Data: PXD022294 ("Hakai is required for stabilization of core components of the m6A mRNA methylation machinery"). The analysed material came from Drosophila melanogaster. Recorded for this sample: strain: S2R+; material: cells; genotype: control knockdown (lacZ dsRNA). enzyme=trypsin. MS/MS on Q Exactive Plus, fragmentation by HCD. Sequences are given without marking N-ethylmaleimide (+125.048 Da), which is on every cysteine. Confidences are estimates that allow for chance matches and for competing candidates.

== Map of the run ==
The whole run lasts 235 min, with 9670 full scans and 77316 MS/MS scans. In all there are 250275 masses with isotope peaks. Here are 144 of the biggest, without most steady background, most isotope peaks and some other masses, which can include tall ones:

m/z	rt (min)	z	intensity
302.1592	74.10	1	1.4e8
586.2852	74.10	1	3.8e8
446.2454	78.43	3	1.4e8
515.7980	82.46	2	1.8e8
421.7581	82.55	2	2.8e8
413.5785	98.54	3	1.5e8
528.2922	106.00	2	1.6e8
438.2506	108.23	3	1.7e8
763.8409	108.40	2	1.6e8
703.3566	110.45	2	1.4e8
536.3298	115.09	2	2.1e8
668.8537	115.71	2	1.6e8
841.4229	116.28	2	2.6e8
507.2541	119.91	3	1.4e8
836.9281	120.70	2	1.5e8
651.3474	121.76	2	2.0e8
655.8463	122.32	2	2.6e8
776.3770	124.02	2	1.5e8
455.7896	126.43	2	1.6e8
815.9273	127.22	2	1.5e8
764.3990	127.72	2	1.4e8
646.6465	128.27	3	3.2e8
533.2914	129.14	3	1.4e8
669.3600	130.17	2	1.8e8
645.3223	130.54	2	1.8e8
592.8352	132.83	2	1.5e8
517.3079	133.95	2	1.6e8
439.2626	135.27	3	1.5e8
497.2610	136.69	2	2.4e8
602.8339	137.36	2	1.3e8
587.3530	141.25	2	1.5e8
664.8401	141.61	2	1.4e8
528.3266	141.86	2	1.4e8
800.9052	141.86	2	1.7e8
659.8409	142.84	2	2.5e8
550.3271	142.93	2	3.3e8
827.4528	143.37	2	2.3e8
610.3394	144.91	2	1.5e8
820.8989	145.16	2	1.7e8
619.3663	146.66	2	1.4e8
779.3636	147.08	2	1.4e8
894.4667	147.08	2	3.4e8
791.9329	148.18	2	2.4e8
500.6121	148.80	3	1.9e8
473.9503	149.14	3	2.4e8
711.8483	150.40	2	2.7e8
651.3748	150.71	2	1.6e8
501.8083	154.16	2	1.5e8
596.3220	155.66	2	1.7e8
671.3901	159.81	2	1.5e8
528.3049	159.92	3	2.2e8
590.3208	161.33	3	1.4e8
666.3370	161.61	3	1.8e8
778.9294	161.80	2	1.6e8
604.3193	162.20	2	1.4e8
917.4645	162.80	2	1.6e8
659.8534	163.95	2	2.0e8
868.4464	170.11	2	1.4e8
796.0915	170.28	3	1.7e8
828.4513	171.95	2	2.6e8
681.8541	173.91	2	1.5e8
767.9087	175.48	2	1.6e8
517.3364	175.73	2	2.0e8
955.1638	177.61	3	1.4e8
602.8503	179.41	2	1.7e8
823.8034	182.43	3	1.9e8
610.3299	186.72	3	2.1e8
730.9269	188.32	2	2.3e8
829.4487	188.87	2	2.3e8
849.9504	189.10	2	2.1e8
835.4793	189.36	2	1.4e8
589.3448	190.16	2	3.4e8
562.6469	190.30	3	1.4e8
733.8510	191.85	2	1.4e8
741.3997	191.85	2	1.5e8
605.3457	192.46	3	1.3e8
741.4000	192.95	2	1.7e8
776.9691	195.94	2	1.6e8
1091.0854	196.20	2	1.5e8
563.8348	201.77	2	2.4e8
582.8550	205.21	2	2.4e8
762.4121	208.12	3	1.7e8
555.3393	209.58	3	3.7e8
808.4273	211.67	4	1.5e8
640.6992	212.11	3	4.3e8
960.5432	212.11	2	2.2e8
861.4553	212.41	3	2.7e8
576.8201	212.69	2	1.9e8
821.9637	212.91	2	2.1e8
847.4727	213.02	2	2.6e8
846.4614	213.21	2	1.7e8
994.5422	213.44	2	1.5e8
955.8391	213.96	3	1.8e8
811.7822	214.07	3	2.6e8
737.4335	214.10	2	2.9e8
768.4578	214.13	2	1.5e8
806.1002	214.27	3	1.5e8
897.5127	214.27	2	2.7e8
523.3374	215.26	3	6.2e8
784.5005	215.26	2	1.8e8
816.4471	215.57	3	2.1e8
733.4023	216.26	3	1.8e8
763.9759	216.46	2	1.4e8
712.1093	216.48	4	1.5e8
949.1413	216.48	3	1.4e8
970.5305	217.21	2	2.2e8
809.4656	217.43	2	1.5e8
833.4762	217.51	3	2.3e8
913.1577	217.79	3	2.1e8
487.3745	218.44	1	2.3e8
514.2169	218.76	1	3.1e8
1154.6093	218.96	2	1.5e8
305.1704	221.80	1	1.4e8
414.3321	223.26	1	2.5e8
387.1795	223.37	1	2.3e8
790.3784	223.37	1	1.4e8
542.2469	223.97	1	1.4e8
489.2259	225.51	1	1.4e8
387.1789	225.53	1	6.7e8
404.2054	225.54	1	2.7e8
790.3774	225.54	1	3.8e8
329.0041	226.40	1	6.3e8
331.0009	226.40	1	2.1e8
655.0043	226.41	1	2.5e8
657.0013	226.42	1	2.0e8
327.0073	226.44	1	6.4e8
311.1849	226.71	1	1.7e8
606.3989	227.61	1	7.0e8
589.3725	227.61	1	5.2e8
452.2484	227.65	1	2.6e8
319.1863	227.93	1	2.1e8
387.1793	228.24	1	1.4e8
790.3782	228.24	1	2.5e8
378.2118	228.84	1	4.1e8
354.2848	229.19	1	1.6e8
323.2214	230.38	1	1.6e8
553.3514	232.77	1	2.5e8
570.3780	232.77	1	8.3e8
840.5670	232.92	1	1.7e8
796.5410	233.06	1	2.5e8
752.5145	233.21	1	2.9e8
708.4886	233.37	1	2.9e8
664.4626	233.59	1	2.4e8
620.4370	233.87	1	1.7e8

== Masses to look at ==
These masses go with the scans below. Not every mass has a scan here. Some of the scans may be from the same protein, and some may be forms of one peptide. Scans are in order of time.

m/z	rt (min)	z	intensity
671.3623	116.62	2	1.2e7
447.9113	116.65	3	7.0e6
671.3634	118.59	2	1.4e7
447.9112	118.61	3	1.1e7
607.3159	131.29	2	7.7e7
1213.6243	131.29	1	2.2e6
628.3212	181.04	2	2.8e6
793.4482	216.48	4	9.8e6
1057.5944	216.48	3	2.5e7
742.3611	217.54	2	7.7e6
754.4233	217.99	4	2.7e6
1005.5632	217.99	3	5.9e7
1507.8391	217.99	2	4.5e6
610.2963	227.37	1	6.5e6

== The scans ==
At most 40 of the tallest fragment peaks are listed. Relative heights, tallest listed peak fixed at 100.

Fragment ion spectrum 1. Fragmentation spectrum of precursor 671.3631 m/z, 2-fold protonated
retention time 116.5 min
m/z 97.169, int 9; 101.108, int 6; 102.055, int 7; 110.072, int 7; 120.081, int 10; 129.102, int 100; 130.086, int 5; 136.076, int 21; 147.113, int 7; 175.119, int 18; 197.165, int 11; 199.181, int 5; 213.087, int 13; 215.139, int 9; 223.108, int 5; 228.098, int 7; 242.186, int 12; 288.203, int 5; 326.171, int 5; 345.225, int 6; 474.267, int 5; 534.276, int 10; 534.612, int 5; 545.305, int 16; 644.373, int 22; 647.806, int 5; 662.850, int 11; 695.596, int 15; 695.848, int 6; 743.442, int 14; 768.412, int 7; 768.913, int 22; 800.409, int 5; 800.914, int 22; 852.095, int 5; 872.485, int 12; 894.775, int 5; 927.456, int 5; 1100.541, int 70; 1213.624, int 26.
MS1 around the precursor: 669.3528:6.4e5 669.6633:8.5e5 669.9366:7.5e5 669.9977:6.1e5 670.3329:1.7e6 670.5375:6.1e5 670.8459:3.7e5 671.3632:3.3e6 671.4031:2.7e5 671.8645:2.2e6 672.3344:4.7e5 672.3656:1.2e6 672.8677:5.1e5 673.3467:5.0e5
Proposed peptide: KICEVVAEVAR
Estimated confidence: 99%
From: FI07923p (Karybeta3, Q9VN44)
Peak identities:
y1 175.119
y3 345.225
y4 474.267
y5 545.305
y6 644.373
y7 743.442
y8 872.485
y9 1100.541
y10 1213.624
b2 242.186
a1 101.108
prec-NH3++ 662.850
immonium E 102.055

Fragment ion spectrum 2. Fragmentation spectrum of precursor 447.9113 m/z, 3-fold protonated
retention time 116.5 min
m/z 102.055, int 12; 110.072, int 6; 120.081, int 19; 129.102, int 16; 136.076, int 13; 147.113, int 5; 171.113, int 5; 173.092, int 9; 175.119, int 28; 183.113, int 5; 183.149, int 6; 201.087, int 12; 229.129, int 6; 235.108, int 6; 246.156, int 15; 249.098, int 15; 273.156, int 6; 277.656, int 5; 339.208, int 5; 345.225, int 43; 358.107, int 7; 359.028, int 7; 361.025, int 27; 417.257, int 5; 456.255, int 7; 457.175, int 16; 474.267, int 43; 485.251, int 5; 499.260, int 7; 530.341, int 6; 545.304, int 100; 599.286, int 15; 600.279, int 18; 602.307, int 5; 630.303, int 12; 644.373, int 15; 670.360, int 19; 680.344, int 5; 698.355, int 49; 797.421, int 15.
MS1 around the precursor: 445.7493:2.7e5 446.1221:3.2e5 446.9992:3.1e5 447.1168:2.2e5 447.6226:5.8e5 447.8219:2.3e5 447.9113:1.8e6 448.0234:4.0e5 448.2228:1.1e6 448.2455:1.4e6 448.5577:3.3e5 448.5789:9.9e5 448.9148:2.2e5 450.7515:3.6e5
Same neutral mass as scan 1, at another charge and at about the same time. Recurring here: scan 1's y1, y3, y4, y5 and y6.
Proposed peptide: KICEVVAEVAR
Estimated confidence: 99%
From: FI07923p (Karybeta3, Q9VN44)
Peak identities:
y1 175.119
y2 246.156
y3 345.225
y4 474.267
y5 545.304
y5++ 273.156
y6 644.373
b4 599.286
b5 698.355
b6 797.421
b8++ 499.260
y2-NH3 229.129
y4-H2O 456.255
b5-H2O 680.344
a5 670.360
int. VA 171.113
int. AE-CO 173.092
int. AE 201.087
int. CE 358.107
int. CEV 457.175
immonium E 102.055

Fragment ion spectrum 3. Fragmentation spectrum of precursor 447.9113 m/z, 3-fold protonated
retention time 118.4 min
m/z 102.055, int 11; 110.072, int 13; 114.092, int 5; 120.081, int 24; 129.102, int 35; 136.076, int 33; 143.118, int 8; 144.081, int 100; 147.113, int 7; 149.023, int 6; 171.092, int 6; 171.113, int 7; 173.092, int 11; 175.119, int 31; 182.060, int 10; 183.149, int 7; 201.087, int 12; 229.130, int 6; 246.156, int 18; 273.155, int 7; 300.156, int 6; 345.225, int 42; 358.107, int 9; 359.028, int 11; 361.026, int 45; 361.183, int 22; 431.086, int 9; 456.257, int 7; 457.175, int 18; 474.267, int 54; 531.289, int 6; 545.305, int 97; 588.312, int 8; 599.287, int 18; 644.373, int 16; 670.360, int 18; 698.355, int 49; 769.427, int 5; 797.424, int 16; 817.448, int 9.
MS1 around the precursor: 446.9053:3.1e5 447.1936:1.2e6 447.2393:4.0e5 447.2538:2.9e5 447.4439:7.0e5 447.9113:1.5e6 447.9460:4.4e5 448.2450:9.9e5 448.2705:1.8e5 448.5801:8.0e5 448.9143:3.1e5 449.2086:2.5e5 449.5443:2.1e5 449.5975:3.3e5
The same precursor as scan 2, but 2 min later. Shared peaks include that scan's b6, y1, y2, y3, y4, y5, y5++ and y6.
Proposed peptide: KICEVVAEVAR
Estimated confidence: 99%
From: FI07923p (Karybeta3, Q9VN44)
Peak identities:
y1 175.119
y2 246.156
y3 345.225
y4 474.267
y5 545.305
y5++ 273.155
y6 644.373
b4 599.287
b5 698.355
b6 797.424
y2-NH3 229.130
y4-H2O 456.257
a5 670.360
a6 769.427
int. VA-CO 143.118
int. VA 171.113
int. AE-CO 173.092
int. AE 201.087
int. VAE 300.156
int. CE 358.107
int. CEV 457.175
immonium E 102.055

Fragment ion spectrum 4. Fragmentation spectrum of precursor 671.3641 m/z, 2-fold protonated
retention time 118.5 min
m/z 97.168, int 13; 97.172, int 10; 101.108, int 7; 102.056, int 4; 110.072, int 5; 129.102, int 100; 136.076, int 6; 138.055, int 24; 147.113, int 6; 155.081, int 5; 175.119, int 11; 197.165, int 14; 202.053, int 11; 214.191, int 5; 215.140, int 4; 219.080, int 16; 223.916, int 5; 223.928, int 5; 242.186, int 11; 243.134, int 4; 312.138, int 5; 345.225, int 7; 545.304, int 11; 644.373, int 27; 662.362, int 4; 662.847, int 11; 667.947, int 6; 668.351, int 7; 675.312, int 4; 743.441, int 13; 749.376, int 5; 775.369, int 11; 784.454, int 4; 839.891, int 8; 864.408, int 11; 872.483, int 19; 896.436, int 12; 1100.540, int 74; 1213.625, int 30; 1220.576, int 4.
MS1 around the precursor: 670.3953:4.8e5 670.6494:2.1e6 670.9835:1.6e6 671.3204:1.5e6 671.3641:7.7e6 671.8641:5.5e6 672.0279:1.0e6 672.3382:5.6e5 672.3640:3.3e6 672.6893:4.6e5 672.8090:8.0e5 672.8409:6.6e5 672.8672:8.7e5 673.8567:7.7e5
Same neutral mass as scan 2, in a different charge state, but 2 min later. The peaks in common include that scan's y1, y3, y5 and y6.
Proposed peptide: KICEVVAEVAR
Estimated confidence: 99%
From: FI07923p (Karybeta3, Q9VN44)
Peak identities:
y1 175.119
y3 345.225
y5 545.304
y6 644.373
y7 743.441
y8 872.483
y9 1100.540
y10 1213.625
b2 242.186
a1 101.108
a2 214.191
prec-H2O++ 662.362
prec-NH3++ 662.847
immonium E 102.056

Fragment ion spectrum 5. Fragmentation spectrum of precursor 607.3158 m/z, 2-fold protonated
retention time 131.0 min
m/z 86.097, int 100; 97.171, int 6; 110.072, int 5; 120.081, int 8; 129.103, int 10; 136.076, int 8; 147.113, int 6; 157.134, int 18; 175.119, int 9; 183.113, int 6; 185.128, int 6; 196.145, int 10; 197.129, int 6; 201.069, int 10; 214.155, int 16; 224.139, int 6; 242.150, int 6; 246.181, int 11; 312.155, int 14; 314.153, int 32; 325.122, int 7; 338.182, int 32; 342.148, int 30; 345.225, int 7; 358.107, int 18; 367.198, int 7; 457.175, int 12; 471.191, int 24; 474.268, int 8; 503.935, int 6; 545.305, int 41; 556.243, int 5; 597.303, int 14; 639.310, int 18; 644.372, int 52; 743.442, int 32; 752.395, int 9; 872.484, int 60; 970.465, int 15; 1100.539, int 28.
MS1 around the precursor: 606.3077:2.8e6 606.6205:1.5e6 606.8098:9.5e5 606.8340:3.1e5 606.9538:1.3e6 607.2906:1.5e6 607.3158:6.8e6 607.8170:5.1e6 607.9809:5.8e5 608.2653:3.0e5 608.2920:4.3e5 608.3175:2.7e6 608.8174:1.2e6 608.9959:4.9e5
Relative to scan 1, the neutral mass is about 128.09 Da lighter. Recurring here: scan 1's y1, y3, y4, y5, y6, y7, y8 and y9.
Proposed peptide: ICEVVAEVAR
Estimated confidence: 99%
From: FI07923p (Karybeta3, Q9VN44)
Peak identities:
y1 175.119
y3 345.225
y4 474.268
y5 545.305
y6 644.372
y7 743.442
y8 872.484
y9 1100.539
b2 342.148
b3 471.191
a2 314.153
int. CE 358.107
int. CEV 457.175
int. CEVV 556.243
immonium L/I 86.097

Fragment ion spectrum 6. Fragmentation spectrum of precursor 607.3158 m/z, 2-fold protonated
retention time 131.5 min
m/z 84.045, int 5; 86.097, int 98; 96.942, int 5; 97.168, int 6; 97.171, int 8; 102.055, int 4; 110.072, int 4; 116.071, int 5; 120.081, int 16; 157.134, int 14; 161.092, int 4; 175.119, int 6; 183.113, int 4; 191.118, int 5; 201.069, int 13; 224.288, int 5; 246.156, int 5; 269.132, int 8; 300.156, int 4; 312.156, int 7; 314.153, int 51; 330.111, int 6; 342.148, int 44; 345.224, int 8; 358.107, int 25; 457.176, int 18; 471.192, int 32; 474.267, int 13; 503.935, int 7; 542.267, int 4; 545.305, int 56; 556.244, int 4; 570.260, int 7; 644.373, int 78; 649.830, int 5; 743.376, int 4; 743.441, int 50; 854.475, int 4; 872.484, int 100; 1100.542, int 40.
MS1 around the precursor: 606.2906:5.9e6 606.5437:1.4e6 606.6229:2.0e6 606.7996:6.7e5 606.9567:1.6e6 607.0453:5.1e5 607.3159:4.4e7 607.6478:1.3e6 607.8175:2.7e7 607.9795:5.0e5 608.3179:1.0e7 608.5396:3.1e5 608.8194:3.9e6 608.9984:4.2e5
The same precursor as scan 5 and at about the same time. Shared peaks include scan 5's y1, y3, y4, y5, y6, y7, y8 and y9.
Proposed peptide: ICEVVAEVAR
Estimated confidence: 99%
From: FI07923p (Karybeta3, Q9VN44)
Peak identities:
y1 175.119
y2 246.156
y3 345.224
y4 474.267
y5 545.305
y6 644.373
y7 743.441
y8 872.484
y9 1100.542
b2 342.148
b3 471.192
b4 570.260
y8-H2O 854.475
y9-NH3++ 542.267
a2 314.153
int. VAE 300.156
int. CE-CO 330.111
int. CE 358.107
int. CEV 457.176
int. CEVV 556.244
immonium E-H2O 84.045
immonium L/I 86.097
immonium E 102.055

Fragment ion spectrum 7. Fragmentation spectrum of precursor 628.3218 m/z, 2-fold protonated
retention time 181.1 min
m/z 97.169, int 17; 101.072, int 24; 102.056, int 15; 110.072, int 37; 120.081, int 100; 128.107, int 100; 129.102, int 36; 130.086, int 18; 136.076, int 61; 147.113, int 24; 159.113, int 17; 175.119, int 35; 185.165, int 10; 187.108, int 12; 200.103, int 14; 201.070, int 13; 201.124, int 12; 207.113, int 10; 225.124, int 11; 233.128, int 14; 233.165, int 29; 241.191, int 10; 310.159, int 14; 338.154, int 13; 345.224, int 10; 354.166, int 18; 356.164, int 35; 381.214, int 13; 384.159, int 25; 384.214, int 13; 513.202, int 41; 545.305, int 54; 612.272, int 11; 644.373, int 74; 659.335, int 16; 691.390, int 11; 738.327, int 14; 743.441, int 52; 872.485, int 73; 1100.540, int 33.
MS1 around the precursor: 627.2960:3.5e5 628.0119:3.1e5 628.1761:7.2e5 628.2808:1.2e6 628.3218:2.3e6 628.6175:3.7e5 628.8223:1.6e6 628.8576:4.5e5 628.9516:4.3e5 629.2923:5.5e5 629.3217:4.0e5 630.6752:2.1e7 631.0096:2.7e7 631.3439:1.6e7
Against scan 5, the neutral mass is about 42.01 Da heavier. The peaks in common include that scan's y1, y3, y5, y6, y7, y8 and y9. Moved by the same mass: that scan's b2 to 384.159, b3 to 513.202.
Proposed peptide: [+42.0106]-ICEVVAEVAR
Estimated confidence: 90%
From: FI07923p (Karybeta3, Q9VN44)
Peak identities:
y1 175.119
y3 345.224
y5 545.305
y6 644.373
y7 743.441
y8 872.485
y9 1100.540
b2 384.159
b3 513.202
b4 612.272
a1 128.107
a2 356.164
immonium E 102.056

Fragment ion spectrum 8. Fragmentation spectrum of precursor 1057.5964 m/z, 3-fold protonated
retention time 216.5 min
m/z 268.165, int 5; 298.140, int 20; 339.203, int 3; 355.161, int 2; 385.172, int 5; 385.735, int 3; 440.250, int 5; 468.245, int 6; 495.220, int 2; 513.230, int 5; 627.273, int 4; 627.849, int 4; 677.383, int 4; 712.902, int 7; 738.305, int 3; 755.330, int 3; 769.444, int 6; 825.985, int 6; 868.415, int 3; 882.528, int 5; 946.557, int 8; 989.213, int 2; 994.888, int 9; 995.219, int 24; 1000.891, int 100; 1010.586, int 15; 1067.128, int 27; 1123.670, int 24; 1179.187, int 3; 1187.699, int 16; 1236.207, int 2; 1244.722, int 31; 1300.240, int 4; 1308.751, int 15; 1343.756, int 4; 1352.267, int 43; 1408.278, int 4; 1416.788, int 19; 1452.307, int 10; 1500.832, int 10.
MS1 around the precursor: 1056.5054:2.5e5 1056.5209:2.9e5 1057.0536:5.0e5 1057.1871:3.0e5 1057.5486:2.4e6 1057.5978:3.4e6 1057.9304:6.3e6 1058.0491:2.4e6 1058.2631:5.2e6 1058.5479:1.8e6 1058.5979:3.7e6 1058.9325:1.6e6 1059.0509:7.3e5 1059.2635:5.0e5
Proposed peptide: GLPAESQNQLLQQILLAVQQEVTPQLRR
Estimated confidence: 99%
From: FI07923p (Karybeta3, Q9VN44)
Peak identities:
y6++ 385.735
y10++ 627.849
y11++ 677.383
y12++ 712.902
y13++ 769.444
y14++ 825.985
y15++ 882.528
y16++ 946.557
y17++ 1010.586
y18++ 1067.128
y19++ 1123.670
y20++ 1187.699
y21++ 1244.722
y22++ 1308.751
y23++ 1352.267
y24++ 1416.788
y25++ 1452.307
y26++ 1500.832
y26+++ 1000.891
b3 268.165
b4 339.203
b5 468.245
y20-NH3++ 1179.187
y21-NH3++ 1236.207
y22-NH3++ 1300.240
y23-NH3++ 1343.756
y24-NH3++ 1408.278
a5 440.250
int. PAE 298.140
int. PAES 385.172
int. PAESQ 513.230
int. PAESQN 627.273

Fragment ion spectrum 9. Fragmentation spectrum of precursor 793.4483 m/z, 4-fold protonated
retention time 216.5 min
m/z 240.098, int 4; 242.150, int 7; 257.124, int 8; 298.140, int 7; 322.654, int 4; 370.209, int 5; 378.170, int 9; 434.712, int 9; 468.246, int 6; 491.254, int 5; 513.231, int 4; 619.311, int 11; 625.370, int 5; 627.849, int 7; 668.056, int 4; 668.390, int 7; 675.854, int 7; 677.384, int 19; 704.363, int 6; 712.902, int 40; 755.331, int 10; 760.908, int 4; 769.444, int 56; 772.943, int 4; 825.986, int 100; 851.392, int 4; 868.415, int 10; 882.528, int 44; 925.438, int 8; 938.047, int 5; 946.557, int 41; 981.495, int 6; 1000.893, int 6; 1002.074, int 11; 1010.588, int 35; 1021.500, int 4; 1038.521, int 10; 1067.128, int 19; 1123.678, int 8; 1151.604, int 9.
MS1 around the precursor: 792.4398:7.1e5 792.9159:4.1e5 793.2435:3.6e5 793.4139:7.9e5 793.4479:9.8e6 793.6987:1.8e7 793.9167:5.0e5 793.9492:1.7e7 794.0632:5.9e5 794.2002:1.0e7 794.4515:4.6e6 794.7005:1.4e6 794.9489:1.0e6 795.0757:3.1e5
Same neutral mass as scan 8, at another charge and at about the same time. Recurring here: scan 8's y13++, y14++, y15++, y16++, y17++, y18++, y19++ and y26+++.
Proposed peptide: GLPAESQNQLLQQILLAVQQEVTPQLRR
Estimated confidence: 90%
From: FI07923p (Karybeta3, Q9VN44)
Peak identities:
y10++ 627.849
y11++ 677.384
y12++ 712.902
y13++ 769.444
y14++ 825.986
y15++ 882.528
y16++ 946.557
y17++ 1010.588
y18++ 1067.128
y19++ 1123.678
y26+++ 1000.893
b5 468.246
b9 925.438
b10 1038.521
b11 1151.604
y16-NH3++ 938.047
y17-NH3++ 1002.074
b10-NH3 1021.500
int. QL 242.150
int. QQ 257.124
int. PAE 298.140
int. LQQ 370.209
int. PAESQ 513.231

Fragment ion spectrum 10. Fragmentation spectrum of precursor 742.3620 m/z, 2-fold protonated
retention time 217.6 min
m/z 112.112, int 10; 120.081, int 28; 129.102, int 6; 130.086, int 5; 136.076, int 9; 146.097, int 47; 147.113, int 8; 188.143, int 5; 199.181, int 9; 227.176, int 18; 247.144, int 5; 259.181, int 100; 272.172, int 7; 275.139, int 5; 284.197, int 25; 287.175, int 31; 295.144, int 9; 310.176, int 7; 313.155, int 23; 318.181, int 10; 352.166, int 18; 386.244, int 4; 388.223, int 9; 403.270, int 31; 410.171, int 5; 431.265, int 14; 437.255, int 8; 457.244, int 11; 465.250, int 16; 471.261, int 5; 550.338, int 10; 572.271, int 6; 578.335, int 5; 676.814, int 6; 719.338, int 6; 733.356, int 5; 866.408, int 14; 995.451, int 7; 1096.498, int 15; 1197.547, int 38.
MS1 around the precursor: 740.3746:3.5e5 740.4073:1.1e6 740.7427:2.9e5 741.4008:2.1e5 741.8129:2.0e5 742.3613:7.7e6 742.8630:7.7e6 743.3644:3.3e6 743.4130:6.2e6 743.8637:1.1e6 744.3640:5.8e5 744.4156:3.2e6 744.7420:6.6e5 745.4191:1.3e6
Proposed peptide: [+26.0157]-LFTTEFFDFYK
Estimated confidence: 80%
Runners-up: anything else, probability 20%
From: FI07923p (Karybeta3, Q9VN44), if the peptide is right
Peak identities:
y1 147.113
y2 310.176
y3 457.244
y4 572.271
y5 719.338
y6 866.408
y7 995.451
y8 1096.498
y9 1197.547
b2 287.175
b3 388.223
y1-H2O 129.102
y1-NH3 130.086
b4-H2O 471.261
a1 112.112
a2 259.181
prec-H2O++ 733.356
int. FF 295.144
int. FFD 410.171
immonium F 120.081
immonium Y 136.076

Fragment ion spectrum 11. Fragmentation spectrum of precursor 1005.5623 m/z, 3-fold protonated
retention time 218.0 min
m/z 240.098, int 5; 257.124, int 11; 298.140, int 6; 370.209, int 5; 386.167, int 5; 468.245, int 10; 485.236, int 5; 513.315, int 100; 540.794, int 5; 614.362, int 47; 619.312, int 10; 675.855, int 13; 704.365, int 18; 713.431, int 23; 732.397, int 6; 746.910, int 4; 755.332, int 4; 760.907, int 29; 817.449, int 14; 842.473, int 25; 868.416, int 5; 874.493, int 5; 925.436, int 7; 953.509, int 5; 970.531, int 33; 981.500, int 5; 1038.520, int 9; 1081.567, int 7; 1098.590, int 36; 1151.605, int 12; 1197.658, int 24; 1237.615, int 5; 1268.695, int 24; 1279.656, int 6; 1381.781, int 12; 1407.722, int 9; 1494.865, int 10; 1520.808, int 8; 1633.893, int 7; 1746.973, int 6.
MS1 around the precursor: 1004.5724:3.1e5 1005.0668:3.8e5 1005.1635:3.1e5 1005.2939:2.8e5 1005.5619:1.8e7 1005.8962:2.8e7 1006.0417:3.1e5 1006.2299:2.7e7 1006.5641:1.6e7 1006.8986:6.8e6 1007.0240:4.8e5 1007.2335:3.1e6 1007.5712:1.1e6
Against scan 9, this peptide measures about 156.10 Da lighter. Recurring here: scan 9's b5, b9, b10 and b11.
Proposed peptide: GLPAESQNQLLQQILLAVQQEVTPQLR
Estimated confidence: 99%
From: FI07923p (Karybeta3, Q9VN44)
Peak identities:
y4 513.315
y5 614.362
y6 713.431
y7 842.473
y8 970.531
y9 1098.590
y10 1197.658
y11 1268.695
y12 1381.781
y13 1494.865
b5 468.245
b9 925.436
b10 1038.520
b11 1151.605
b12 1279.656
b13 1407.722
b14 1520.808
b15 1633.893
b16 1746.973
y8-NH3 953.509
y9-NH3 1081.567
y9-H2O++ 540.794
int. QQ 257.124
int. PAE 298.140
int. LQQ 370.209
int. QQE 386.167
int. VQQE 485.236

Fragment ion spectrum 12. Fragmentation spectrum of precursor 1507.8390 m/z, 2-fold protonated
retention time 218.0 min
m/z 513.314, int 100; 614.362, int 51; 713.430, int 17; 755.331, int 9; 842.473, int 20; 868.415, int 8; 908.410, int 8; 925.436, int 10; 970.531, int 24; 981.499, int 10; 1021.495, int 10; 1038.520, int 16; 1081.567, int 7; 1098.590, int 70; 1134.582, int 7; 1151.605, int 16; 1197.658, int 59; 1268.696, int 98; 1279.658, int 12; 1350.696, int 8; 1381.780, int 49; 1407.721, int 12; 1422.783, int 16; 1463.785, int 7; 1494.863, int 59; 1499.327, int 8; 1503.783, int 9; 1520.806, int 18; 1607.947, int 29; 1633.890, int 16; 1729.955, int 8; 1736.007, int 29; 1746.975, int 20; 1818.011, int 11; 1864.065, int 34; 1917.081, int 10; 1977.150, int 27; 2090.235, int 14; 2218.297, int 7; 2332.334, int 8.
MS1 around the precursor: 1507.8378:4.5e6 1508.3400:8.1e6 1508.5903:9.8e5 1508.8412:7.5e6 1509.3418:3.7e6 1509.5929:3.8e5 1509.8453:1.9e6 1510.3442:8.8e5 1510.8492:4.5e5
The same neutral mass as scan 11, at another charge and at about the same time. The peaks in common include that scan's y6, y7, y8, y9, y10, y11, y12 and y13.
Proposed peptide: GLPAESQNQLLQQILLAVQQEVTPQLR
Estimated confidence: 99%
From: FI07923p (Karybeta3, Q9VN44)
Peak identities:
y4 513.314
y5 614.362
y6 713.430
y7 842.473
y8 970.531
y9 1098.590
y10 1197.658
y11 1268.696
y12 1381.780
y13 1494.863
y14 1607.947
y15 1736.007
y16 1864.065
y17 1977.150
y18 2090.235
y19 2218.297
y20 2332.334
y25++ 1422.783
b9 925.436
b10 1038.520
b11 1151.605
b12 1279.658
b13 1407.721
b14 1520.806
b15 1633.890
b16 1746.975
b17 1818.011
b18 1917.081
y9-NH3 1081.567
b9-NH3 908.410
b10-NH3 1021.495
b11-NH3 1134.582
b14-NH3 1503.783
b16-NH3 1729.955
prec-NH3++ 1499.327

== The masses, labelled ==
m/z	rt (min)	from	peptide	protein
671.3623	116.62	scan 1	KICEVVAEVAR	Karybeta3
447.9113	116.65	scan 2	KICEVVAEVAR	Karybeta3
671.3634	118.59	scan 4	KICEVVAEVAR	Karybeta3
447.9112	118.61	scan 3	KICEVVAEVAR	Karybeta3
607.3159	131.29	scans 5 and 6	ICEVVAEVAR	Karybeta3
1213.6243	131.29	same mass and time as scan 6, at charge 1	ICEVVAEVAR	Karybeta3
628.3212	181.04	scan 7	[+42.0106]-ICEVVAEVAR	Karybeta3
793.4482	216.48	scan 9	GLPAESQNQLLQQILLAVQQEVTPQLRR	Karybeta3
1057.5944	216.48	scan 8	GLPAESQNQLLQQILLAVQQEVTPQLRR	Karybeta3
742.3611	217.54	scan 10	[+26.0157]-LFTTEFFDFYK (uncertain)	Karybeta3, if the peptide is right
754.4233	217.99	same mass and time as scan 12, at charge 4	GLPAESQNQLLQQILLAVQQEVTPQLR	Karybeta3
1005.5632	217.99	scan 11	GLPAESQNQLLQQILLAVQQEVTPQLR	Karybeta3
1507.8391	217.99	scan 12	GLPAESQNQLLQQILLAVQQEVTPQLR	Karybeta3
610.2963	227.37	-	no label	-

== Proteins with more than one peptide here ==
- Scans 1, 2, 3, 4, 5, 6, 7, 8, 9, 11 and 12: 4 peptides of FI07923p (Karybeta3, Q9VN44). These scans cover residues 77-115 of its 1105 residues. Scan 10 may belong here too.